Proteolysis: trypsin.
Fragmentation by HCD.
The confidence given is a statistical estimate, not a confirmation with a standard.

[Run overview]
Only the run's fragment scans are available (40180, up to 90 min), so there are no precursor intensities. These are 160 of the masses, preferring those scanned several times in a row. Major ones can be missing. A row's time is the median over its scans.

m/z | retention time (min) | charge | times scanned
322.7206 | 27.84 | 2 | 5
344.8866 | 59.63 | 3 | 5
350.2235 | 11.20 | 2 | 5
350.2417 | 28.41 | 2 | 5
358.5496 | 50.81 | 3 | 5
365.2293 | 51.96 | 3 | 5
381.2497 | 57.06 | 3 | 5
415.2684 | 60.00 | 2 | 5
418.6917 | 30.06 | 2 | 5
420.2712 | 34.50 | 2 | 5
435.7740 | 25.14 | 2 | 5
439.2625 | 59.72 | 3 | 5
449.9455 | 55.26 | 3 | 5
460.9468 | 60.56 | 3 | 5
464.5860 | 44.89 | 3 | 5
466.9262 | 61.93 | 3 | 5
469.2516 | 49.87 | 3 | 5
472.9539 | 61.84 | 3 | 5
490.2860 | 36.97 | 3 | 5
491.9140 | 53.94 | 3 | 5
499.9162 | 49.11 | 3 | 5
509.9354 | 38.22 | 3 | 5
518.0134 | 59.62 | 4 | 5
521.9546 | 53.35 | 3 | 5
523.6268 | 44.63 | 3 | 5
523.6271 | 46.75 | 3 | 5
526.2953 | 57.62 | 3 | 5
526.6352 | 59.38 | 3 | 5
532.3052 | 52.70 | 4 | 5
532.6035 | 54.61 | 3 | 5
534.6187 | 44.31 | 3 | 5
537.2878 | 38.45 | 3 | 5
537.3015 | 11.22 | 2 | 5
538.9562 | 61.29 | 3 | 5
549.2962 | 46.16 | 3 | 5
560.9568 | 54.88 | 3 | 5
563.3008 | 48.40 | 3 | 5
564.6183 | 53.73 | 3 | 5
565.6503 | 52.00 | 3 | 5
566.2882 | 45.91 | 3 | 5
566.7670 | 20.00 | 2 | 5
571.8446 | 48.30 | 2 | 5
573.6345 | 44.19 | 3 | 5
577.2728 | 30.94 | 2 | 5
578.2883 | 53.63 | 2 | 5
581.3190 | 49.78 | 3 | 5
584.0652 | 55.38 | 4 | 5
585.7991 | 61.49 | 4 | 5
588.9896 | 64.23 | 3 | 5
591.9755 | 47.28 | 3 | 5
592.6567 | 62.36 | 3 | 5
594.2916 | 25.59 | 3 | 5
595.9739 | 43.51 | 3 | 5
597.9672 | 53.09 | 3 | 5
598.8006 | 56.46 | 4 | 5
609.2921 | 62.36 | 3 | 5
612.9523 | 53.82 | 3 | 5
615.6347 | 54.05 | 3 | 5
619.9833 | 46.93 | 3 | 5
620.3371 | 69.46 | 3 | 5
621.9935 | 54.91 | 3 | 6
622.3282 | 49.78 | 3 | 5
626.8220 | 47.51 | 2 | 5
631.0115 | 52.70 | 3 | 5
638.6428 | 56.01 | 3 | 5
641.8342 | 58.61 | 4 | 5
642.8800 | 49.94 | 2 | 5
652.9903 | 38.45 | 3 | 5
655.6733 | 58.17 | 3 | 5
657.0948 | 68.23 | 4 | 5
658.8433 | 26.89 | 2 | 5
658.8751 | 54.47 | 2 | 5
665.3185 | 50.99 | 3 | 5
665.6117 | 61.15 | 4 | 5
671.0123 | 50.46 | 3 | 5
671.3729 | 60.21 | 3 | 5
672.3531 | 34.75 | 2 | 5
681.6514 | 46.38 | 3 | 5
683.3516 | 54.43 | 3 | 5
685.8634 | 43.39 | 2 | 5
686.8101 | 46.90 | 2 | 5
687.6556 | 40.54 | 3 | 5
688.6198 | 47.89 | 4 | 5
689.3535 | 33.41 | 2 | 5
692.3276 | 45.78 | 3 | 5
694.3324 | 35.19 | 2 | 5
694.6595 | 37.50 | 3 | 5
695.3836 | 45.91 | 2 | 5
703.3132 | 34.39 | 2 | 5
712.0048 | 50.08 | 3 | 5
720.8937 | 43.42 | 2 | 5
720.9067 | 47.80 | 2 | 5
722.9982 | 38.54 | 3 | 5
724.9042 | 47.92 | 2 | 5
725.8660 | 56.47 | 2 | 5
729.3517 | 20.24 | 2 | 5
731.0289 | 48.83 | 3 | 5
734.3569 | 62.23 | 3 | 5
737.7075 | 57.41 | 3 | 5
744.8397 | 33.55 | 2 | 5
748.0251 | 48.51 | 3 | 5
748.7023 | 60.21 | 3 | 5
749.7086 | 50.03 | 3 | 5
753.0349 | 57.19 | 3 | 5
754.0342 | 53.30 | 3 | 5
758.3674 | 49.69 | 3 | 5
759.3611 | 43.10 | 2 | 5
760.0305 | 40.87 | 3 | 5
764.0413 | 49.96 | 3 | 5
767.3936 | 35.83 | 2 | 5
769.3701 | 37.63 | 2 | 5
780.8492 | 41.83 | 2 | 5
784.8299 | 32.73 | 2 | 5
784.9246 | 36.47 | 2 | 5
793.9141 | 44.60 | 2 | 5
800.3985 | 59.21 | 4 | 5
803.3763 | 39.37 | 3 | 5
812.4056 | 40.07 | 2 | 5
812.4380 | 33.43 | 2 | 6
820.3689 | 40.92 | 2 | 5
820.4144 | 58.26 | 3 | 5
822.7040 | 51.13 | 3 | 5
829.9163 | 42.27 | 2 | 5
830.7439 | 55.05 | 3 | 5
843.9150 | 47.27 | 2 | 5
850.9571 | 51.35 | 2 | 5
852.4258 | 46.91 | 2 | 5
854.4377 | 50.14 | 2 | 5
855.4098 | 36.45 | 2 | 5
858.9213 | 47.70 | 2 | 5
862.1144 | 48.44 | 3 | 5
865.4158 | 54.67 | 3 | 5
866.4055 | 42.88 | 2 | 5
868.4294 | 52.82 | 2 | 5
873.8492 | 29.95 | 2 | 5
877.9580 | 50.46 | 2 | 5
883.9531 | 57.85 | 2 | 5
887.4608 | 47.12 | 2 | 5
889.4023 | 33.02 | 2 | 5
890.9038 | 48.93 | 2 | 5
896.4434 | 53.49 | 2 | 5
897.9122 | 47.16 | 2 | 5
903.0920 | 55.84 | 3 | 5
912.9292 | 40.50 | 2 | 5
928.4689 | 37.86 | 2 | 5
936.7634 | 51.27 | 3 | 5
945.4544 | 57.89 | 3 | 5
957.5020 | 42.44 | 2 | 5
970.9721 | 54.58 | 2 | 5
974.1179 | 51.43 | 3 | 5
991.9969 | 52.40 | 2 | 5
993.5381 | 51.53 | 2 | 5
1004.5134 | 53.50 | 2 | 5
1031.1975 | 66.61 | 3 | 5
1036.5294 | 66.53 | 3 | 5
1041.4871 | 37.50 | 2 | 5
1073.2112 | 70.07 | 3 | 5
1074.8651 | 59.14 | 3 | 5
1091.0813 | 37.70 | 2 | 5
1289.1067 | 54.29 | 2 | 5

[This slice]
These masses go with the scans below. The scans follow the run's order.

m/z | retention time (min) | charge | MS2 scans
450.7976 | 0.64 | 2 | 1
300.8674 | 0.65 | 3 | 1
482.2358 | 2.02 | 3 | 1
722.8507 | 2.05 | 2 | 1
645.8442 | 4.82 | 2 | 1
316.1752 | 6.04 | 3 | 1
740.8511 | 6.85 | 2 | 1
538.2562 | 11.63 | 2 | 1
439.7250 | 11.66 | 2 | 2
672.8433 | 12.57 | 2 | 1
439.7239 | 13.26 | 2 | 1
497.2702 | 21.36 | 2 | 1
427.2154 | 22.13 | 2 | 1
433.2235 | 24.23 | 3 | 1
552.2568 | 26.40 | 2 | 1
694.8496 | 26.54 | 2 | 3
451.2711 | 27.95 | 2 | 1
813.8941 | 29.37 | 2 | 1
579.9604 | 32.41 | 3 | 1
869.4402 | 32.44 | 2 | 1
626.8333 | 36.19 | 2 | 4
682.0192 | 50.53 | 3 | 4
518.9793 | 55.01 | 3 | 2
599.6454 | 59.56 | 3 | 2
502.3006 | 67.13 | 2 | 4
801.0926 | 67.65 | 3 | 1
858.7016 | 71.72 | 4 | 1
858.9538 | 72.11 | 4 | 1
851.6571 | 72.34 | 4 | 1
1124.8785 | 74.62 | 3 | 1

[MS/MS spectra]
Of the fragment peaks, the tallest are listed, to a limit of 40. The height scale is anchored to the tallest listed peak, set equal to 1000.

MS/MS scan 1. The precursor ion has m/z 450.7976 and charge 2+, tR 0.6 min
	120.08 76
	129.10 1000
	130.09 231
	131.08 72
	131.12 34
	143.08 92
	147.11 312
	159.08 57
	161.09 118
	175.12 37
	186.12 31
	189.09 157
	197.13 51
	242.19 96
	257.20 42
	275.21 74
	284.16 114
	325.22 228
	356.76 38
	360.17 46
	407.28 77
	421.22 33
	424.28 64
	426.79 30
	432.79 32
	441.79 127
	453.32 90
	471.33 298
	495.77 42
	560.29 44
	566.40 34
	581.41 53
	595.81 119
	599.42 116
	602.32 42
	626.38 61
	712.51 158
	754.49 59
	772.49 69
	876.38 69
Matches: {"STLKPVKK": 0.99}
Fragment assignments:
m/z 147.11: y(1)+
m/z 275.21: y(2)+
m/z 471.33: y(4)+
m/z 599.42: y(5)+
m/z 712.51: y(6)+
m/z 356.76: y(6)++
m/z 407.28: y(7)++
m/z 189.09: b(2)+
m/z 626.38: b(6)+
m/z 754.49: b(7)+
m/z 129.10: y(1)-H2O+
m/z 130.09: y(1)-NH3+
m/z 257.20: y(2)-H2O+
m/z 453.32: y(4)-H2O+
m/z 284.16: b(3)-H2O+
m/z 161.09: a(2)+
m/z 441.79: precursor-H2O++
m/z 197.13: internal PV
m/z 242.19: internal LK
m/z 325.22: internal KPV

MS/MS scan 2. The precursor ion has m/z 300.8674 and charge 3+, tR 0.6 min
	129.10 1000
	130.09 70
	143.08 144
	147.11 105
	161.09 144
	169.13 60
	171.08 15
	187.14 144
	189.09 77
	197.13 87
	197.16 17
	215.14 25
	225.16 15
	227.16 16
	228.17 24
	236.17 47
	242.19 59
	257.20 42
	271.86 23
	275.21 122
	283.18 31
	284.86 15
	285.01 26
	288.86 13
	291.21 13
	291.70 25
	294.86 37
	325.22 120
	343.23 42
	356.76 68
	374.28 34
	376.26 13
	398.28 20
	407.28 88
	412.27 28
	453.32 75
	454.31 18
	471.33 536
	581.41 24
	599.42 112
The same neutral mass as scan 1, at another charge and at about the same time. Shared peaks include scan 1's b(2)+, y(1)+, y(2)+, y(4)+, y(5)+, y(6)++ and y(7)++.
Matches: {"STLKPVKK": 0.99}
Fragment assignments:
m/z 147.11: y(1)+
m/z 275.21: y(2)+
m/z 374.28: y(3)+
m/z 471.33: y(4)+
m/z 236.17: y(4)++
m/z 599.42: y(5)+
m/z 356.76: y(6)++
m/z 407.28: y(7)++
m/z 271.86: y(7)+++
m/z 189.09: b(2)+
m/z 129.10: y(1)-H2O+
m/z 130.09: y(1)-NH3+
m/z 257.20: y(2)-H2O+
m/z 453.32: y(4)-H2O+
m/z 291.70: y(5)-NH3++
m/z 398.28: y(7)-H2O++
m/z 171.08: b(2)-H2O+
m/z 161.09: a(2)+
m/z 294.86: precursor-H2O+++
m/z 169.13: internal PV-CO
m/z 187.14: internal TL-CO
m/z 197.13: internal PV
m/z 215.14: internal TL
m/z 228.17: internal VK
m/z 242.19: internal LK
m/z 325.22: internal KPV
m/z 343.23: internal TLK

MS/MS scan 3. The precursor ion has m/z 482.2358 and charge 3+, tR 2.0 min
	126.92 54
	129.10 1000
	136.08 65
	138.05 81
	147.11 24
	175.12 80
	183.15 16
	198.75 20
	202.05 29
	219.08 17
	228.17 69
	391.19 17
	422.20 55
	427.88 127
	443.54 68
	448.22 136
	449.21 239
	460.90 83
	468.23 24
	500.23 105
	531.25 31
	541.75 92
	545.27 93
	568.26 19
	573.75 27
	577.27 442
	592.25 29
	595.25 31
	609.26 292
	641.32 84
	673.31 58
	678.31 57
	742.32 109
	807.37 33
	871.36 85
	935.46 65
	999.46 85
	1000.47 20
Matches: {"VKAM[Oxidation]KEFM[Oxidation]GSER": 0.99}
Fragment assignments:
m/z 175.12: y(1)+
m/z 391.19: y(3)+
m/z 448.22: y(4)+
m/z 595.25: y(5)+
m/z 742.32: y(6)+
m/z 871.36: y(7)+
m/z 999.46: y(8)+
m/z 500.23: y(8)++
m/z 573.75: y(9)++
m/z 609.26: y(10)++
m/z 673.31: y(11)++
m/z 449.21: y(11)+++
m/z 228.17: b(2)+
m/z 531.25: y(5)-CH4SO+
m/z 807.37: y(7)-CH4SO+
m/z 935.46: y(8)-CH4SO+
m/z 468.23: y(8)-CH4SO++
m/z 577.27: y(10)-CH4SO++
m/z 641.32: y(11)-CH4SO++
m/z 460.90: precursor-CH4SO+++

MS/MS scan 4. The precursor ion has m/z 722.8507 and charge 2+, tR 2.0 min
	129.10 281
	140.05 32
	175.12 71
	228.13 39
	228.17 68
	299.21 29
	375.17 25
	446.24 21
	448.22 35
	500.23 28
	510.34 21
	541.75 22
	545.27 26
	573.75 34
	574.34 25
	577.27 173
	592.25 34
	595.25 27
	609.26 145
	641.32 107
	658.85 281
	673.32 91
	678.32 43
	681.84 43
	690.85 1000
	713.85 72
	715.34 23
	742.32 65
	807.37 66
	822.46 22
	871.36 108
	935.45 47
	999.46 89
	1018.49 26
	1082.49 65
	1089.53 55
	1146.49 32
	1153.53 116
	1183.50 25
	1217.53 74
The same neutral mass as scan 3, at another charge and at about the same time. Recurring here: scan 3's y(5)+, y(6)+, y(7)+, y(8)+, y(8)++, y(9)++, y(10)++ and y(11)++.
Matches: {"VKAM[Oxidation]KEFM[Oxidation]GSER": 0.99}
Fragment assignments:
m/z 175.12: y(1)+
m/z 448.22: y(4)+
m/z 595.25: y(5)+
m/z 742.32: y(6)+
m/z 871.36: y(7)+
m/z 999.46: y(8)+
m/z 500.23: y(8)++
m/z 1146.49: y(9)+
m/z 573.75: y(9)++
m/z 1217.53: y(10)+
m/z 609.26: y(10)++
m/z 673.32: y(11)++
m/z 228.17: b(2)+
m/z 299.21: b(3)+
m/z 446.24: b(4)+
m/z 574.34: b(5)+
m/z 678.32: y(6)-CH4SO+
m/z 807.37: y(7)-CH4SO+
m/z 935.45: y(8)-CH4SO+
m/z 1082.49: y(9)-CH4SO+
m/z 541.75: y(9)-CH4SO++
m/z 1153.53: y(10)-CH4SO+
m/z 577.27: y(10)-CH4SO++
m/z 641.32: y(11)-CH4SO++
m/z 510.34: b(5)-CH4SO+
m/z 690.85: precursor-CH4SO++
m/z 713.85: precursor-H2O++

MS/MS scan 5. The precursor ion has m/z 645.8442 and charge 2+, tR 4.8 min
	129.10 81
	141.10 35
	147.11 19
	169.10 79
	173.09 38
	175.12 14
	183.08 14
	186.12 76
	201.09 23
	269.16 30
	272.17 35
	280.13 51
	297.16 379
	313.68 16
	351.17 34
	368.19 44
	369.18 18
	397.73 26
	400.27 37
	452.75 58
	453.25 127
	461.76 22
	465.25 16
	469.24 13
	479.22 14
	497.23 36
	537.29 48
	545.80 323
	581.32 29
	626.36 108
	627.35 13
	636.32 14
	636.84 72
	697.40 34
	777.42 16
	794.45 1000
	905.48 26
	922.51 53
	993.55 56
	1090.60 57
Matches: {"EAPAQPAPEKPR": 0.99}
Fragment assignments:
m/z 175.12: y(1)+
m/z 272.17: y(2)+
m/z 400.27: y(3)+
m/z 626.36: y(5)+
m/z 697.40: y(6)+
m/z 794.45: y(7)+
m/z 397.73: y(7)++
m/z 922.51: y(8)+
m/z 461.76: y(8)++
m/z 993.55: y(9)+
m/z 1090.60: y(10)+
m/z 545.80: y(10)++
m/z 581.32: y(11)++
m/z 201.09: b(2)+
m/z 369.18: b(4)+
m/z 777.42: y(7)-NH3+
m/z 905.48: y(8)-NH3+
m/z 452.75: y(8)-H2O++
m/z 453.25: y(8)-NH3++
m/z 537.29: y(10)-NH3++
m/z 183.08: b(2)-H2O+
m/z 280.13: b(3)-H2O+
m/z 351.17: b(4)-H2O+
m/z 479.22: b(5)-H2O+
m/z 173.09: a(2)+
m/z 636.84: precursor-H2O++
m/z 141.10: internal AP-CO
m/z 169.10: internal AP
m/z 297.16: internal PAQ
m/z 368.19: internal APAQ
m/z 465.25: internal PAQPA

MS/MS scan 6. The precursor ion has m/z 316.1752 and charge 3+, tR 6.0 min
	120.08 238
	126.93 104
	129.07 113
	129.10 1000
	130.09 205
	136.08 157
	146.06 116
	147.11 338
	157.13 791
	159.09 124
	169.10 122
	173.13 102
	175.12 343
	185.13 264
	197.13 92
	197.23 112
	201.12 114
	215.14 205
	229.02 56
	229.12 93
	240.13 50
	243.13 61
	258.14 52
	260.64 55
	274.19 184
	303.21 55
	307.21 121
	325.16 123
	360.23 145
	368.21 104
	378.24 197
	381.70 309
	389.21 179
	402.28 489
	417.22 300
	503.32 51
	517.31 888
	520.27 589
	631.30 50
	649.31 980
Matches: {"IALEC[Carbamidomethyl]GKR": 0.99}
Fragment assignments:
m/z 175.12: y(1)+
m/z 303.21: y(2)+
m/z 360.23: y(3)+
m/z 520.27: y(4)+
m/z 260.64: y(4)++
m/z 649.31: y(5)+
m/z 325.16: y(5)++
m/z 381.70: y(6)++
m/z 417.22: y(7)++
m/z 185.13: b(2)+
m/z 631.30: y(5)-H2O+
m/z 157.13: a(2)+
m/z 215.14: internal LE-CO
m/z 243.13: internal LE

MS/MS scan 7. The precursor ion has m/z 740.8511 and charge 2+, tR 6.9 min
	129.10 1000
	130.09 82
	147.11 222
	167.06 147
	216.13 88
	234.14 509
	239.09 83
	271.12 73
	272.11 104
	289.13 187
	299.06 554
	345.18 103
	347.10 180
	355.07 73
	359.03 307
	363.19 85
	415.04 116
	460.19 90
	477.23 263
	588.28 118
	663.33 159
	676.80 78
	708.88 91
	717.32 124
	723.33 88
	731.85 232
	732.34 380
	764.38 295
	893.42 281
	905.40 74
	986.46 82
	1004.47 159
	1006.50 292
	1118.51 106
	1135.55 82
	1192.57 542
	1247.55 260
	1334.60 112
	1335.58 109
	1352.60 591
Matches: {"KC[Carbamidomethyl]GELETSVNESK": 0.99}
Fragment assignments:
m/z 147.11: y(1)+
m/z 234.14: y(2)+
m/z 363.19: y(3)+
m/z 477.23: y(4)+
m/z 663.33: y(6)+
m/z 764.38: y(7)+
m/z 893.42: y(8)+
m/z 1006.50: y(9)+
m/z 1135.55: y(10)+
m/z 1192.57: y(11)+
m/z 1352.60: y(12)+
m/z 289.13: b(2)+
m/z 588.28: b(5)+
m/z 717.32: b(6)+
m/z 905.40: b(8)+
m/z 1004.47: b(9)+
m/z 1118.51: b(10)+
m/z 1247.55: b(11)+
m/z 1334.60: b(12)+
m/z 129.10: y(1)-H2O+
m/z 130.09: y(1)-NH3+
m/z 216.13: y(2)-H2O+
m/z 345.18: y(3)-H2O+
m/z 1335.58: y(12)-NH3+
m/z 271.12: b(2)-H2O+
m/z 272.11: b(2)-NH3+
m/z 986.46: b(9)-H2O+
m/z 731.85: precursor-H2O++
m/z 732.34: precursor-NH3++
m/z 347.10: internal C[Carbamidomethyl]GE

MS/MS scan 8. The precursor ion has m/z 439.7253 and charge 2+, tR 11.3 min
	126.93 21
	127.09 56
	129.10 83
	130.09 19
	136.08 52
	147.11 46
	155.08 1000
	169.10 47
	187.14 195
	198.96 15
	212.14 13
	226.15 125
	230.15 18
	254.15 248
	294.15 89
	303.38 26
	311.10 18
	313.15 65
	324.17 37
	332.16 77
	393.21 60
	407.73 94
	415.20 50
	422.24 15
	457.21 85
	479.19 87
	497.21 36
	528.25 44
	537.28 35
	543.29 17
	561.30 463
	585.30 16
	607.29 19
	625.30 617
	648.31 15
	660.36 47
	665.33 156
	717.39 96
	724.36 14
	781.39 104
Matches: {"PGVPAYM[Oxidation]K": 0.99}
Fragment assignments:
m/z 147.11: y(1)+
m/z 294.15: y(2)+
m/z 457.21: y(3)+
m/z 528.25: y(4)+
m/z 625.30: y(5)+
m/z 313.15: y(5)++
m/z 724.36: y(6)+
m/z 781.39: y(7)+
m/z 155.08: b(2)+
m/z 254.15: b(3)+
m/z 422.24: b(5)+
m/z 585.30: b(6)+
m/z 129.10: y(1)-H2O+
m/z 130.09: y(1)-NH3+
m/z 230.15: y(2)-CH4SO+
m/z 393.21: y(3)-CH4SO+
m/z 561.30: y(5)-CH4SO+
m/z 717.39: y(7)-CH4SO+
m/z 127.09: a(2)+
m/z 226.15: a(3)+
m/z 407.73: precursor-CH4SO++
m/z 169.10: internal PA
m/z 311.10: internal YM[Oxidation]
m/z 332.16: internal PAY
m/z 479.19: internal PAYM[Oxidation]
m/z 136.08: imm. Y

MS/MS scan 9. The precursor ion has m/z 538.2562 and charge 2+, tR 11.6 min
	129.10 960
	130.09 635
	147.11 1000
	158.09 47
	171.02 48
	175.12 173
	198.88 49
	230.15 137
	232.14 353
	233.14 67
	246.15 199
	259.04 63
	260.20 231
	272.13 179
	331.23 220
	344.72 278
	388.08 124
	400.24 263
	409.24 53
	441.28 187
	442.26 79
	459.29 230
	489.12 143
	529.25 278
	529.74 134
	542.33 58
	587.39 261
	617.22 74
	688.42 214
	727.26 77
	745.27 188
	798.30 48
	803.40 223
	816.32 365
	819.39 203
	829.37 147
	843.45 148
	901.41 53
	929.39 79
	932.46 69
Matches: {"C[Pyro-carbamidomethyl]DETKQALK": 0.75}
Fragment assignments:
m/z 147.11: y(1)+
m/z 260.20: y(2)+
m/z 331.23: y(3)+
m/z 459.29: y(4)+
m/z 230.15: y(4)++
m/z 587.39: y(5)+
m/z 688.42: y(6)+
m/z 344.72: y(6)++
m/z 409.24: y(7)++
m/z 259.04: b(2)+
m/z 388.08: b(3)+
m/z 489.12: b(4)+
m/z 617.22: b(5)+
m/z 745.27: b(6)+
m/z 816.32: b(7)+
m/z 929.39: b(8)+
m/z 129.10: y(1)-H2O+
m/z 130.09: y(1)-NH3+
m/z 441.28: y(4)-H2O+
m/z 442.26: y(4)-NH3+
m/z 400.24: y(7)-H2O++
m/z 727.26: b(6)-H2O+
m/z 798.30: b(7)-H2O+
m/z 901.41: a(8)+
m/z 529.25: precursor-H2O++
m/z 529.74: precursor-NH3++

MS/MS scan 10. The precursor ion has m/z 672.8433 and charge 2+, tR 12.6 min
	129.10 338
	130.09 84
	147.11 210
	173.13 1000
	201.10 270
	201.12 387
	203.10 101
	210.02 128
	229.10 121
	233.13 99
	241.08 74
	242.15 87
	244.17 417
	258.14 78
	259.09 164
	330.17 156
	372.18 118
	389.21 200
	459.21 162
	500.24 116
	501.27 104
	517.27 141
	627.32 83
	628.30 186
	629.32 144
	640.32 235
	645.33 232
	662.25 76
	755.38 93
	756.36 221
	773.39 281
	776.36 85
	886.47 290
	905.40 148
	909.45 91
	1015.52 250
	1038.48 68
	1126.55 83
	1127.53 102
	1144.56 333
Matches: {"SIEELQQQNQK": 0.99}
Fragment assignments:
m/z 147.11: y(1)+
m/z 389.21: y(3)+
m/z 517.27: y(4)+
m/z 645.33: y(5)+
m/z 773.39: y(6)+
m/z 886.47: y(7)+
m/z 1015.52: y(8)+
m/z 1144.56: y(9)+
m/z 629.32: y(10)++
m/z 201.12: b(2)+
m/z 330.17: b(3)+
m/z 459.21: b(4)+
m/z 129.10: y(1)-H2O+
m/z 130.09: y(1)-NH3+
m/z 258.14: y(2)-NH3+
m/z 500.24: y(4)-NH3+
m/z 628.30: y(5)-NH3+
m/z 756.36: y(6)-NH3+
m/z 1126.55: y(9)-H2O+
m/z 1127.53: y(9)-NH3+
m/z 173.13: a(2)+
m/z 241.08: internal EE-H2O
m/z 242.15: internal LQ
m/z 259.09: internal EE

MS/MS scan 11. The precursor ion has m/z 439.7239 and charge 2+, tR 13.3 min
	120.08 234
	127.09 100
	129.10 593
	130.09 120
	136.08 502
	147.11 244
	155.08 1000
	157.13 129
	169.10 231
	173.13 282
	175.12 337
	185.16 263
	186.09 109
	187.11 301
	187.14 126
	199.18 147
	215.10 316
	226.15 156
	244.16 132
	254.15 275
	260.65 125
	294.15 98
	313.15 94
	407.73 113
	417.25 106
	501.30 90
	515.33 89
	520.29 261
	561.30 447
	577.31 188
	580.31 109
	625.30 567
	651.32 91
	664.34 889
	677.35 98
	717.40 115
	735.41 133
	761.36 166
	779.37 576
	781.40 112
Same precursor as scan 8, but 2 min later. Shared peaks include scan 8's b(2)+, b(3)+, y(1)+, y(2)+, y(5)+, y(5)++ and y(7)+.
Matches: {"PGVPAYM[Oxidation]K": 0.99}
Fragment assignments:
m/z 147.11: y(1)+
m/z 294.15: y(2)+
m/z 625.30: y(5)+
m/z 313.15: y(5)++
m/z 781.40: y(7)+
m/z 155.08: b(2)+
m/z 254.15: b(3)+
m/z 129.10: y(1)-H2O+
m/z 130.09: y(1)-NH3+
m/z 561.30: y(5)-CH4SO+
m/z 717.40: y(7)-CH4SO+
m/z 127.09: a(2)+
m/z 226.15: a(3)+
m/z 407.73: precursor-CH4SO++
m/z 136.08: imm. Y

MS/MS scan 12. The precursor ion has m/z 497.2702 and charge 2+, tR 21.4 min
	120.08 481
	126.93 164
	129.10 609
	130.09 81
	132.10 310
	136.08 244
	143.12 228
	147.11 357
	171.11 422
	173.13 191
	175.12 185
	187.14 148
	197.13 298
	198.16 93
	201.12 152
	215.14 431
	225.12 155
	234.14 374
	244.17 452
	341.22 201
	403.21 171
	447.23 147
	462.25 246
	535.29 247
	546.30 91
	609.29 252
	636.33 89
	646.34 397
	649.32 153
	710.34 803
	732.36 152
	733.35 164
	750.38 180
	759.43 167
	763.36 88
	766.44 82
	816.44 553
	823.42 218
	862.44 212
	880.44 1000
Matches: {"LGLTM[Oxidation]VESK": 0.98}
Fragment assignments:
m/z 147.11: y(1)+
m/z 234.14: y(2)+
m/z 462.25: y(4)+
m/z 609.29: y(5)+
m/z 710.34: y(6)+
m/z 823.42: y(7)+
m/z 880.44: y(8)+
m/z 171.11: b(2)+
m/z 129.10: y(1)-H2O+
m/z 130.09: y(1)-NH3+
m/z 646.34: y(6)-CH4SO+
m/z 759.43: y(7)-CH4SO+
m/z 403.21: y(7)-H2O++
m/z 816.44: y(8)-CH4SO+
m/z 862.44: y(8)-H2O+
m/z 143.12: a(2)+

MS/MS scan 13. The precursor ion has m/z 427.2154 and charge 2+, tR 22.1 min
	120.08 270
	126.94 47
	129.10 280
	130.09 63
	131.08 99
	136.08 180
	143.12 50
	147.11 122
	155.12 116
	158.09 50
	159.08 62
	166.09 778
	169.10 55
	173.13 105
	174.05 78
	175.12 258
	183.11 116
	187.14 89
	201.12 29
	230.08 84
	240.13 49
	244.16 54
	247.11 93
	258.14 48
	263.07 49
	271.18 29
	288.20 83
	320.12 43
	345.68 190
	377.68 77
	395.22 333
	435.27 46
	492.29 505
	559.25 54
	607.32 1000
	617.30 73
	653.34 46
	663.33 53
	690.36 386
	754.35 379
Matches: {"VM[Oxidation]DGFLR": 0.99}
Fragment assignments:
m/z 175.12: y(1)+
m/z 288.20: y(2)+
m/z 435.27: y(3)+
m/z 492.29: y(4)+
m/z 607.32: y(5)+
m/z 754.35: y(6)+
m/z 377.68: y(6)++
m/z 247.11: b(2)+
m/z 158.09: y(1)-NH3+
m/z 271.18: y(2)-NH3+
m/z 690.36: y(6)-CH4SO+
m/z 345.68: y(6)-CH4SO++
m/z 183.11: b(2)-CH4SO+
m/z 395.22: precursor-CH4SO++
m/z 263.07: internal M[Oxidation]D
m/z 320.12: internal DGF
m/z 120.08: imm. F

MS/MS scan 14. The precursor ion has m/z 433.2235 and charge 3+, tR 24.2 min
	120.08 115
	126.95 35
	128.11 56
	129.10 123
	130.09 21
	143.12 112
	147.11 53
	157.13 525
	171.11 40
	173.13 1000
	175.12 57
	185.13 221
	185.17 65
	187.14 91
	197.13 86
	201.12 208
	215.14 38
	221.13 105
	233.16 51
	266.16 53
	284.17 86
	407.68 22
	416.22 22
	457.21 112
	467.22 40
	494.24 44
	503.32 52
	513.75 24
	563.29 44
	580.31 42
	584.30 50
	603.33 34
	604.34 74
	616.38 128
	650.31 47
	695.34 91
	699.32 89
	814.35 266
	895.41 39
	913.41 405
Matches: {"TVAIVDDNWHK": 0.99}
Fragment assignments:
m/z 147.11: y(1)+
m/z 284.17: y(2)+
m/z 584.30: y(4)+
m/z 699.32: y(5)+
m/z 814.35: y(6)+
m/z 407.68: y(6)++
m/z 913.41: y(7)+
m/z 457.21: y(7)++
m/z 513.75: y(8)++
m/z 201.12: b(2)+
m/z 129.10: y(1)-H2O+
m/z 130.09: y(1)-NH3+
m/z 266.16: y(2)-H2O+
m/z 895.41: y(7)-H2O+
m/z 173.13: a(2)+
m/z 143.12: internal VA-CO
m/z 157.13: internal AI-CO
m/z 171.11: internal VA
m/z 185.13: internal AI

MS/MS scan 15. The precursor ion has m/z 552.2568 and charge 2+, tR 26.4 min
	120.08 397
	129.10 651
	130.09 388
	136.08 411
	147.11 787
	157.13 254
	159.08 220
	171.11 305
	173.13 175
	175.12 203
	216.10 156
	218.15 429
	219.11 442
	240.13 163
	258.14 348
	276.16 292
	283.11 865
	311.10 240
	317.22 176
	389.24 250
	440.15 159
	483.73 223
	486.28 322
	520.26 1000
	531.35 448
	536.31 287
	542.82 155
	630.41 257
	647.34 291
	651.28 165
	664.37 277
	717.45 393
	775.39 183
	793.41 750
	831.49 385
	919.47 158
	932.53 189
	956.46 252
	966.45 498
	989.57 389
Matches: {"M[Oxidation]YEQFLEK": 0.99}
Fragment assignments:
m/z 147.11: y(1)+
m/z 276.16: y(2)+
m/z 389.24: y(3)+
m/z 536.31: y(4)+
m/z 664.37: y(5)+
m/z 793.41: y(6)+
m/z 956.46: y(7)+
m/z 311.10: b(2)+
m/z 440.15: b(3)+
m/z 129.10: y(1)-H2O+
m/z 130.09: y(1)-NH3+
m/z 258.14: y(2)-H2O+
m/z 647.34: y(5)-NH3+
m/z 775.39: y(6)-H2O+
m/z 651.28: b(5)-CH4SO+
m/z 283.11: a(2)+
m/z 520.26: precursor-CH4SO++
m/z 120.08: imm. F
m/z 136.08: imm. Y

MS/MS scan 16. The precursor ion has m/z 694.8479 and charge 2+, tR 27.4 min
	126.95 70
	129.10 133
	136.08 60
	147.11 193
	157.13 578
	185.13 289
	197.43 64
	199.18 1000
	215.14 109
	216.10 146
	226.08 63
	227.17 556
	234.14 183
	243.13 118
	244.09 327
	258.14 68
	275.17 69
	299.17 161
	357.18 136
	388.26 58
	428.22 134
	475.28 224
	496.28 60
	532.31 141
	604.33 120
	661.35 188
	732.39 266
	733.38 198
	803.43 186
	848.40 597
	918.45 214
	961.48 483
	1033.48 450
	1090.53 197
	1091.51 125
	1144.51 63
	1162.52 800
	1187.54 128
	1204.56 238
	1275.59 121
Matches: {"ILEDDAAENAISK": 0.99}
Fragment assignments:
m/z 147.11: y(1)+
m/z 234.14: y(2)+
m/z 532.31: y(5)+
m/z 661.35: y(6)+
m/z 732.39: y(7)+
m/z 803.43: y(8)+
m/z 918.45: y(9)+
m/z 1033.48: y(10)+
m/z 1162.52: y(11)+
m/z 1275.59: y(12)+
m/z 227.17: b(2)+
m/z 129.10: y(1)-H2O+
m/z 1144.51: y(11)-H2O+
m/z 199.18: a(2)+
m/z 215.14: internal LE-CO
m/z 216.10: internal EN-CO
m/z 226.08: internal EN-H2O
m/z 243.13: internal LE
m/z 244.09: internal EN
Likely also present: ALNELDEESLQK/2 at m/z 694.85, with b(2)+ 185.13, y(2)+ 275.17, b(3)+ 299.17, y(3)+ 388.26, b(4)+ 428.22, y(4)+ 475.28, y(5)+ 604.33, y(6)+ 733.38, y(7)+ 848.40, y(8)+ 961.48, y(9)+ 1090.53, y(10)+ 1204.56

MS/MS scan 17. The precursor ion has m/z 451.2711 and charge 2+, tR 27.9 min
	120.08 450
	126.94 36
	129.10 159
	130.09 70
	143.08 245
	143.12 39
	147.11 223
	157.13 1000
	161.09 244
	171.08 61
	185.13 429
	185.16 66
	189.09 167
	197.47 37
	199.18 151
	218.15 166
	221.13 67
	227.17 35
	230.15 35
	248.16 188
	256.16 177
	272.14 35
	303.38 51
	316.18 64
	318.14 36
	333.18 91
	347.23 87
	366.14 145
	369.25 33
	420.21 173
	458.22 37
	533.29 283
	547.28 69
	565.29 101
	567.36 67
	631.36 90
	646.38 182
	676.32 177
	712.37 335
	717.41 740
Matches: {"AIALISDAK": 0.99}
Fragment assignments:
m/z 147.11: y(1)+
m/z 218.15: y(2)+
m/z 333.18: y(3)+
m/z 420.21: y(4)+
m/z 533.29: y(5)+
m/z 646.38: y(6)+
m/z 717.41: y(7)+
m/z 185.13: b(2)+
m/z 256.16: b(3)+
m/z 369.25: b(4)+
m/z 129.10: y(1)-H2O+
m/z 130.09: y(1)-NH3+
m/z 157.13: a(2)+
m/z 199.18: internal LI-CO
m/z 227.17: internal LI

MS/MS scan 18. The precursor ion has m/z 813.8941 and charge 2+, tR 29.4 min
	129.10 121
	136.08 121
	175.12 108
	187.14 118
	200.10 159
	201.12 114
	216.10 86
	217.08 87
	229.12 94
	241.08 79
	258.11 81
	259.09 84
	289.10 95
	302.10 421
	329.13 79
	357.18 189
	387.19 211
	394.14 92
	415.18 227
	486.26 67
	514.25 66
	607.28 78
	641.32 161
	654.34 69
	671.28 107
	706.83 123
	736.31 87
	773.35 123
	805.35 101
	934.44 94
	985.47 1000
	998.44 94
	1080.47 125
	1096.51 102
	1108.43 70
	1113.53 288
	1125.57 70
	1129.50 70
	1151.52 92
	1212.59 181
Matches: {"ADDIVQPGQTYTYR": 0.90}
Fragment assignments:
m/z 175.12: y(1)+
m/z 985.47: y(8)+
m/z 1113.53: y(9)+
m/z 1212.59: y(10)+
m/z 302.10: b(3)+
m/z 415.18: b(4)+
m/z 514.25: b(5)+
m/z 1096.51: y(9)-NH3+
m/z 654.34: y(11)-H2O++
m/z 387.19: a(4)+
m/z 486.26: a(5)+
m/z 201.12: internal DI-CO
m/z 229.12: internal DI
m/z 136.08: imm. Y

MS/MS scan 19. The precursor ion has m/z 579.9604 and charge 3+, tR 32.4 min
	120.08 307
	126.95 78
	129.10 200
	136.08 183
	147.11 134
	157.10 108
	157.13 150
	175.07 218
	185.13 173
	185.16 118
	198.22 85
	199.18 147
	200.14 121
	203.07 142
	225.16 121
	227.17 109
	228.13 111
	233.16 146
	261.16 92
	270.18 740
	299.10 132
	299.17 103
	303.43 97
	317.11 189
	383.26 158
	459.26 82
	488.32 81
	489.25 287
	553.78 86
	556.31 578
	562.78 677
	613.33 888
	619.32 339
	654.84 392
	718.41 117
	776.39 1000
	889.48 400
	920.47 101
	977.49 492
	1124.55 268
Matches: {"DSNLALFGSDTEKNVK": 0.99}
Fragment assignments:
m/z 147.11: y(1)+
m/z 488.32: y(4)+
m/z 718.41: y(6)+
m/z 920.47: y(8)+
m/z 977.49: y(9)+
m/z 489.25: y(9)++
m/z 1124.55: y(10)+
m/z 562.78: y(10)++
m/z 619.32: y(11)++
m/z 654.84: y(12)++
m/z 203.07: b(2)+
m/z 317.11: b(3)+
m/z 129.10: y(1)-H2O+
m/z 553.78: y(10)-H2O++
m/z 299.10: b(3)-H2O+
m/z 175.07: a(2)+
m/z 299.17: internal NLA
m/z 120.08: imm. F

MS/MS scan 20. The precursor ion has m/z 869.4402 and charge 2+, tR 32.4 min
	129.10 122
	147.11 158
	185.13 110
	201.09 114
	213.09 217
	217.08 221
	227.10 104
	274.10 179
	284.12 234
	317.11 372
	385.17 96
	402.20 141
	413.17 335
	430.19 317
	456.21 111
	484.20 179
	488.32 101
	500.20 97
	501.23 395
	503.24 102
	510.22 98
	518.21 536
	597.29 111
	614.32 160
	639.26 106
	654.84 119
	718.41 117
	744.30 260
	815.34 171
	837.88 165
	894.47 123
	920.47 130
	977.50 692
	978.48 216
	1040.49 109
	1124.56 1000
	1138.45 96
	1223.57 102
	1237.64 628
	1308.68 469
Same neutral mass as scan 19, at another charge and at about the same time. The peaks in common include that scan's b(3)+, y(1)+, y(4)+, y(6)+, y(8)+, y(9)+, y(10)+ and y(12)++.
Matches: {"DSNLALFGSDTEKNVK": 0.99}
Fragment assignments:
m/z 147.11: y(1)+
m/z 488.32: y(4)+
m/z 718.41: y(6)+
m/z 920.47: y(8)+
m/z 977.50: y(9)+
m/z 1124.56: y(10)+
m/z 1237.64: y(11)+
m/z 1308.68: y(12)+
m/z 654.84: y(12)++
m/z 317.11: b(3)+
m/z 430.19: b(4)+
m/z 501.23: b(5)+
m/z 614.32: b(6)+
m/z 129.10: y(1)-H2O+
m/z 413.17: b(4)-NH3+
m/z 484.20: b(5)-NH3+
m/z 597.29: b(6)-NH3+
m/z 402.20: a(4)+
m/z 185.13: internal LA
m/z 217.08: internal DT

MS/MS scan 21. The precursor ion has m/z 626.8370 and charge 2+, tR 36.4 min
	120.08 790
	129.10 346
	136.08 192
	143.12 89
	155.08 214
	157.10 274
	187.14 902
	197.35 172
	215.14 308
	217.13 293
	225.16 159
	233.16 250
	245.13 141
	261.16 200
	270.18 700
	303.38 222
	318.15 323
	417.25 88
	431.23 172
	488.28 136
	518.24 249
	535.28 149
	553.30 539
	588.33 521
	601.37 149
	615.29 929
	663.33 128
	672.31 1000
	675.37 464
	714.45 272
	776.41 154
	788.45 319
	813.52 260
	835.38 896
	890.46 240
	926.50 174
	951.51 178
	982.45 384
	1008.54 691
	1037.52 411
Matches: {"TLFNLQDTTAK via the M+1 peak": 0.90}
Fragment assignments:
m/z 535.28: y(5)+
m/z 663.33: y(6)+
m/z 776.41: y(7)+
m/z 890.46: y(8)+
m/z 1037.52: y(9)+
m/z 215.14: b(2)+
m/z 129.10: y(1)-H2O+
m/z 518.24: y(5)-NH3+
m/z 187.14: a(2)+
m/z 488.28: internal LFNL
m/z 120.08: imm. F

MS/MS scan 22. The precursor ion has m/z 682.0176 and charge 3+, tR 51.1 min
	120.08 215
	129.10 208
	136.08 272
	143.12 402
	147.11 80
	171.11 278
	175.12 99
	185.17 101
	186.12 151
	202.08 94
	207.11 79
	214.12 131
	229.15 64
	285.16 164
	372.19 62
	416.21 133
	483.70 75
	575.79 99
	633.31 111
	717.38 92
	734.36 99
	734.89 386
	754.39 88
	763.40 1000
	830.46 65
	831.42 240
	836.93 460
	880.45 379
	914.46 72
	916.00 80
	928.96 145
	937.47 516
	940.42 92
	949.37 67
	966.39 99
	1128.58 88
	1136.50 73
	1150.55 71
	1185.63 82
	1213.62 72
Matches: {"AVNSFGPSRPSLPTGAGIC[Carbamidomethyl]R": 0.99}
Fragment assignments:
m/z 175.12: y(1)+
m/z 633.31: y(6)+
m/z 734.36: y(7)+
m/z 831.42: y(8)+
m/z 416.21: y(8)++
m/z 1128.58: y(11)+
m/z 763.40: y(15)++
m/z 836.93: y(16)++
m/z 880.45: y(17)++
m/z 937.47: y(18)++
m/z 171.11: b(2)+
m/z 285.16: b(3)+
m/z 372.19: b(4)+
m/z 1213.62: b(12)+
m/z 734.89: b(15)++
m/z 754.39: y(15)-H2O++
m/z 928.96: y(18)-NH3++
m/z 143.12: a(2)+
m/z 186.12: internal VN-CO
m/z 202.08: internal NS
m/z 214.12: internal VN
m/z 120.08: imm. F

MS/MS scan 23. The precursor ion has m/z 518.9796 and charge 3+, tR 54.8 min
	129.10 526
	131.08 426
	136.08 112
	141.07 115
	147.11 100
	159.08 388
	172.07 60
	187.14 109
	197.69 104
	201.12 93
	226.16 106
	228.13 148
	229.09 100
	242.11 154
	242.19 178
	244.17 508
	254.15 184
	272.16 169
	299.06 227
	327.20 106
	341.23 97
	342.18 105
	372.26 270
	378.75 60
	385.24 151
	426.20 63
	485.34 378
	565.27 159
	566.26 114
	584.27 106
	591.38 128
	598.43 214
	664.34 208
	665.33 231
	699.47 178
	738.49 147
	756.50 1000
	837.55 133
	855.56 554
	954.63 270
Matches: {"GTTNGGLVVGTIIKPK": 0.99}
Fragment assignments:
m/z 147.11: y(1)+
m/z 244.17: y(2)+
m/z 372.26: y(3)+
m/z 485.34: y(4)+
m/z 598.43: y(5)+
m/z 699.47: y(6)+
m/z 756.50: y(7)+
m/z 378.75: y(7)++
m/z 855.56: y(8)+
m/z 954.63: y(9)+
m/z 591.38: y(12)++
m/z 159.08: b(2)+
m/z 129.10: y(1)-H2O+
m/z 226.16: y(2)-H2O+
m/z 341.23: y(6)-H2O++
m/z 738.49: y(7)-H2O+
m/z 837.55: y(8)-H2O+
m/z 141.07: b(2)-H2O+
m/z 242.11: b(3)-H2O+
m/z 584.27: b(7)-NH3+
m/z 131.08: a(2)+
m/z 172.07: internal NG
m/z 228.13: internal GGL
m/z 229.09: internal NGG
m/z 242.19: internal IK
m/z 254.15: internal GTI-H2O
m/z 272.16: internal GTI
m/z 327.20: internal GGLV
m/z 342.18: internal NGGL
m/z 385.24: internal GTII

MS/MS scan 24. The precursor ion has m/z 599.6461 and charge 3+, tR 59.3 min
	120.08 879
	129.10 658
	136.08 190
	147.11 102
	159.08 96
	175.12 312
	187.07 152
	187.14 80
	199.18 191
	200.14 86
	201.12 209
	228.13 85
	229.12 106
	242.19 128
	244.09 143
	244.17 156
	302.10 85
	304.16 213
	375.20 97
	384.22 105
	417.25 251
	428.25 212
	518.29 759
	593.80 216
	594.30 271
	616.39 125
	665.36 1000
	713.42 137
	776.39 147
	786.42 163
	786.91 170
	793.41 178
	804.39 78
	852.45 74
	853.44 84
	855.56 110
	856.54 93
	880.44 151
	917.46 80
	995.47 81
Matches: {"LKNIFGEDSQFTIER": 0.75}
Fragment assignments:
m/z 175.12: y(1)+
m/z 304.16: y(2)+
m/z 417.25: y(3)+
m/z 518.29: y(4)+
m/z 665.36: y(5)+
m/z 793.41: y(6)+
m/z 880.44: y(7)+
m/z 995.47: y(8)+
m/z 242.19: b(2)+
m/z 616.39: b(5)+
m/z 776.39: y(6)-NH3+
m/z 159.08: internal GE-CO
m/z 187.07: internal GE
m/z 200.14: internal NI-CO
m/z 228.13: internal NI
m/z 302.10: internal GED
m/z 375.20: internal NIF
m/z 120.08: imm. F

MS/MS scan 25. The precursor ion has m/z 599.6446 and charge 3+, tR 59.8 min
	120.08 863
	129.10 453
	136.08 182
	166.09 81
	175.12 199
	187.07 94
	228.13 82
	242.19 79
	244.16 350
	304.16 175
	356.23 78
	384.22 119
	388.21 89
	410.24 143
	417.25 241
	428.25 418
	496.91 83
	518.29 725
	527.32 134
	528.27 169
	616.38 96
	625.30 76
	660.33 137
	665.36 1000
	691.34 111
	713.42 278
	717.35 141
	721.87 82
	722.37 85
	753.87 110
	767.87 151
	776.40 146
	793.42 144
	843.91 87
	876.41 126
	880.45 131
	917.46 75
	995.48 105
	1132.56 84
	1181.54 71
Matches: {"LKNIFGEDSQFTIER": 0.75}
Fragment assignments:
m/z 175.12: y(1)+
m/z 304.16: y(2)+
m/z 417.25: y(3)+
m/z 518.29: y(4)+
m/z 665.36: y(5)+
m/z 793.42: y(6)+
m/z 880.45: y(7)+
m/z 995.48: y(8)+
m/z 1181.54: y(10)+
m/z 242.19: b(2)+
m/z 356.23: b(3)+
m/z 616.38: b(5)+
m/z 917.46: b(8)+
m/z 1132.56: b(10)+
m/z 776.40: y(6)-NH3+
m/z 388.21: y(6)-H2O++
m/z 187.07: internal GE
m/z 228.13: internal NI
m/z 120.08: imm. F

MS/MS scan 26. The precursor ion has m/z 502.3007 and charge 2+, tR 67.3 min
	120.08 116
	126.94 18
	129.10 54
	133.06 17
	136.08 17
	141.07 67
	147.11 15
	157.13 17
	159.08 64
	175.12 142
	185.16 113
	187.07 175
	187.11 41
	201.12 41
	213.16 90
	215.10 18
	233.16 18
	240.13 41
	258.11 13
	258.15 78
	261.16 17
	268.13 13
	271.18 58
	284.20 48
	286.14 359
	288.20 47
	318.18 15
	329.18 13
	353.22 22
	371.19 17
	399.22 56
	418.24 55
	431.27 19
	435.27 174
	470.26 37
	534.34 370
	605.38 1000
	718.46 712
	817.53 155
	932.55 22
Matches: {"ADVLAVFLR": 0.99}
Fragment assignments:
m/z 175.12: y(1)+
m/z 288.20: y(2)+
m/z 435.27: y(3)+
m/z 534.34: y(4)+
m/z 605.38: y(5)+
m/z 718.46: y(6)+
m/z 817.53: y(7)+
m/z 932.55: y(8)+
m/z 187.07: b(2)+
m/z 286.14: b(3)+
m/z 399.22: b(4)+
m/z 470.26: b(5)+
m/z 271.18: y(2)-NH3+
m/z 418.24: y(3)-NH3+
m/z 268.13: b(3)-H2O+
m/z 159.08: a(2)+
m/z 258.15: a(3)+
m/z 185.16: internal VL-CO
m/z 187.11: internal DV-CO
m/z 213.16: internal VL
m/z 215.10: internal DV
m/z 233.16: internal FL-CO
m/z 261.16: internal FL
m/z 284.20: internal VLA
m/z 318.18: internal AVF
m/z 431.27: internal LAVF
m/z 120.08: imm. F

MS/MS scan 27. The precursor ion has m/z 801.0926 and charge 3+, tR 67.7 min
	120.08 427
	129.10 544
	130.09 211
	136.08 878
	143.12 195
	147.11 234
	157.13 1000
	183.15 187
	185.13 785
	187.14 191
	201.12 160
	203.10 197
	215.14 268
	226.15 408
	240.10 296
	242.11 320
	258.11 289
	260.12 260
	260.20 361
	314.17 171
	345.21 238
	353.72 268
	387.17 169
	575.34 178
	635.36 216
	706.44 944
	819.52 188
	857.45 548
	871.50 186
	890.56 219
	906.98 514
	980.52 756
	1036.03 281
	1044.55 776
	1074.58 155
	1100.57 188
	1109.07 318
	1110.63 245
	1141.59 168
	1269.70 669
Matches: {"ALEQFVDSELPKPSLGDLSDLK": 0.90}
Fragment assignments:
m/z 147.11: y(1)+
m/z 260.20: y(2)+
m/z 575.34: y(5)+
m/z 1044.55: y(10)+
m/z 1269.70: y(12)+
m/z 635.36: y(12)++
m/z 857.45: y(16)++
m/z 906.98: y(17)++
m/z 980.52: y(18)++
m/z 1109.07: y(20)++
m/z 185.13: b(2)+
m/z 314.17: b(3)+
m/z 129.10: y(1)-H2O+
m/z 130.09: y(1)-NH3+
m/z 1036.03: y(19)-NH3++
m/z 157.13: a(2)+
m/z 201.12: internal SL
m/z 226.15: internal PK
m/z 240.10: internal EQ-H2O
m/z 258.11: internal EQ
m/z 120.08: imm. F

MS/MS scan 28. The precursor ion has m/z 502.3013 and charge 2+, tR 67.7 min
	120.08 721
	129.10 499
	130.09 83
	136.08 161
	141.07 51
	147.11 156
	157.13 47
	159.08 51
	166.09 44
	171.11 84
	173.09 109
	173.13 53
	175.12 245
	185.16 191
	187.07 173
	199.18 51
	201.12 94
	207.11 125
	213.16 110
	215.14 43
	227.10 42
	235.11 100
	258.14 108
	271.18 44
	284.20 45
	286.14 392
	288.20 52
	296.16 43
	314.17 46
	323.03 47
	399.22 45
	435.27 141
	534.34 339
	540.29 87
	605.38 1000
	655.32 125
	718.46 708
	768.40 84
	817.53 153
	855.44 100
The same precursor as scan 26 and at about the same time. Shared peaks include scan 26's b(4)+, y(1)+, y(2)+, y(3)+, y(4)+, y(5)+, y(6)+ and y(7)+.
Matches: {"ADVLAVFLR": 0.99}
Fragment assignments:
m/z 175.12: y(1)+
m/z 288.20: y(2)+
m/z 435.27: y(3)+
m/z 534.34: y(4)+
m/z 605.38: y(5)+
m/z 718.46: y(6)+
m/z 817.53: y(7)+
m/z 187.07: b(2)+
m/z 286.14: b(3)+
m/z 399.22: b(4)+
m/z 271.18: y(2)-NH3+
m/z 159.08: a(2)+
m/z 258.14: a(3)+
m/z 171.11: internal AV
m/z 185.16: internal VL-CO
m/z 213.16: internal VL
m/z 284.20: internal VLA
m/z 120.08: imm. F

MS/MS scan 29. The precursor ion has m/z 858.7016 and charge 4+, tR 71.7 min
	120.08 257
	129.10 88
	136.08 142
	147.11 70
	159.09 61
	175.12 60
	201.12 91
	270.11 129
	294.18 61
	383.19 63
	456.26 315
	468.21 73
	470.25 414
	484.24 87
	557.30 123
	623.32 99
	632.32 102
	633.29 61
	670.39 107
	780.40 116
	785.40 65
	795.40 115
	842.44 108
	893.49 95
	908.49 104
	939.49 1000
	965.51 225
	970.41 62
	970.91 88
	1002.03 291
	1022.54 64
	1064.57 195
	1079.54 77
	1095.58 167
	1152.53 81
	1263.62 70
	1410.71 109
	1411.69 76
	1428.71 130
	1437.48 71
Matches: {"FAHDPLVLGETTFPATGQGNGLLGVPGDLTPPSR": 0.90}
Fragment assignments:
m/z 175.12: y(1)+
m/z 456.26: y(4)+
m/z 557.30: y(5)+
m/z 670.39: y(6)+
m/z 785.40: y(7)+
m/z 842.44: y(8)+
m/z 939.49: y(9)+
m/z 470.25: y(9)++
m/z 1095.58: y(11)+
m/z 780.40: b(7)+
m/z 893.49: b(8)+
m/z 1079.54: b(10)+
m/z 1428.71: b(13)+
m/z 1263.62: b(12)-H2O+
m/z 632.32: b(12)-H2O++
m/z 1410.71: b(13)-H2O+
m/z 270.11: internal PGD
m/z 383.19: internal PGDL
m/z 120.08: imm. F

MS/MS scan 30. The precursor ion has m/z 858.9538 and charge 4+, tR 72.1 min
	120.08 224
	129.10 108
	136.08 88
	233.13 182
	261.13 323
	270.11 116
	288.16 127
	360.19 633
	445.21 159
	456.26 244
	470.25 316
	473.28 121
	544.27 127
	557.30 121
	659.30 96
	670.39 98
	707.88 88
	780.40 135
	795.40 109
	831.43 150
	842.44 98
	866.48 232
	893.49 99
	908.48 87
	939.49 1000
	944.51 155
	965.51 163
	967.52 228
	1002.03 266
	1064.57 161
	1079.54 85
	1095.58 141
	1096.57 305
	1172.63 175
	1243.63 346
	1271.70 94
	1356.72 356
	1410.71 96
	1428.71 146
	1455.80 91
Matches: {"FAHDPLVLGETTFPATGQGNGLLGVPGDLTPPSR via the M+1 peak": 0.65, "FAHDPLVLGETTFPATGQGN[Deamidated]GLLGVPGDLTPPSR": 0.20}
Fragment assignments, assuming the first:
m/z 456.26: y(4)+
m/z 557.30: y(5)+
m/z 670.39: y(6)+
m/z 842.44: y(8)+
m/z 939.49: y(9)+
m/z 470.25: y(9)++
m/z 1095.58: y(11)+
m/z 780.40: b(7)+
m/z 893.49: b(8)+
m/z 1079.54: b(10)+
m/z 1428.71: b(13)+
m/z 1410.71: b(13)-H2O+
m/z 270.11: internal PGD
m/z 120.08: imm. F

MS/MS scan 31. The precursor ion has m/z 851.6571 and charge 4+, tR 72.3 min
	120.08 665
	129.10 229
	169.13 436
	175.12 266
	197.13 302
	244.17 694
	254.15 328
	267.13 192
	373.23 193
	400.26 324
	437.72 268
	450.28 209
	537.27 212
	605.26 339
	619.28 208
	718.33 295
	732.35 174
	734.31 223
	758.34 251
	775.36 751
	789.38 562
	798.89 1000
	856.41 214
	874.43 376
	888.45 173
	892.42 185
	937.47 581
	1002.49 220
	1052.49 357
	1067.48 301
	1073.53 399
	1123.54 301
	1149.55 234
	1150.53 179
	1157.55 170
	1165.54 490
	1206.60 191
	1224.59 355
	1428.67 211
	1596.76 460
Matches: no reliable match

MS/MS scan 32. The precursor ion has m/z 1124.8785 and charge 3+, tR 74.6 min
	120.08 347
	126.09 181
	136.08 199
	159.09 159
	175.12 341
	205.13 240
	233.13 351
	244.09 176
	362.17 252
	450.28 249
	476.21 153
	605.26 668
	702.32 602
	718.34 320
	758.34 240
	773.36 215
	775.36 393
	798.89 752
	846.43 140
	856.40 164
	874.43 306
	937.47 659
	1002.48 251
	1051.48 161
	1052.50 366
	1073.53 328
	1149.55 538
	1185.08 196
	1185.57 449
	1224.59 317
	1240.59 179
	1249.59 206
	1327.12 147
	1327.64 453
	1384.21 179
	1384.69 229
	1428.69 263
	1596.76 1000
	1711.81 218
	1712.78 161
Matches: unidentified

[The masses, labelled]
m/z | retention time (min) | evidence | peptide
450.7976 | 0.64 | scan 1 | STLKPVKK
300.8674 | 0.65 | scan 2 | STLKPVKK
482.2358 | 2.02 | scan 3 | VKAM[Oxidation]KEFM[Oxidation]GSER
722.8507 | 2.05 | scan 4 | VKAM[Oxidation]KEFM[Oxidation]GSER
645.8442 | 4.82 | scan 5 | EAPAQPAPEKPR
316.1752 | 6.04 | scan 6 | IALEC[Carbamidomethyl]GKR
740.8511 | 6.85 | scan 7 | KC[Carbamidomethyl]GELETSVNESK
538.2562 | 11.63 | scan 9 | C[Pyro-carbamidomethyl]DETKQALK (uncertain)
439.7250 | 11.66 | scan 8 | PGVPAYM[Oxidation]K
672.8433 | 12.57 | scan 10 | SIEELQQQNQK
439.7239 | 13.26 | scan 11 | PGVPAYM[Oxidation]K
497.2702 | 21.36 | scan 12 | LGLTM[Oxidation]VESK
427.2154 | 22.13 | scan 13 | VM[Oxidation]DGFLR
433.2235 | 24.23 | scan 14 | TVAIVDDNWHK
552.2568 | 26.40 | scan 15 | M[Oxidation]YEQFLEK
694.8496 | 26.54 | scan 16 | ILEDDAAENAISK
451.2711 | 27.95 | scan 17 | AIALISDAK
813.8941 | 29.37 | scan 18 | ADDIVQPGQTYTYR
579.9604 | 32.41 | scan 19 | DSNLALFGSDTEKNVK
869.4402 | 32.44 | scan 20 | DSNLALFGSDTEKNVK
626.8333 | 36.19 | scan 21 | TLFNLQDTTAK via the M+1 peak
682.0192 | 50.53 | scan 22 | AVNSFGPSRPSLPTGAGIC[Carbamidomethyl]R
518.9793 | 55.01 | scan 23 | GTTNGGLVVGTIIKPK
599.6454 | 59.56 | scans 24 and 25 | LKNIFGEDSQFTIER (uncertain)
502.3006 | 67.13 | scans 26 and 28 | ADVLAVFLR
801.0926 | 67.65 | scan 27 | ALEQFVDSELPKPSLGDLSDLK
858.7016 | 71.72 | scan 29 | FAHDPLVLGETTFPATGQGNGLLGVPGDLTPPSR
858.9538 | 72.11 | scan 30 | FAHDPLVLGETTFPATGQGNGLLGVPGDLTPPSR via the M+1 peak (uncertain)
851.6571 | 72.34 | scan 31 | unknown
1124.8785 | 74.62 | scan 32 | unknown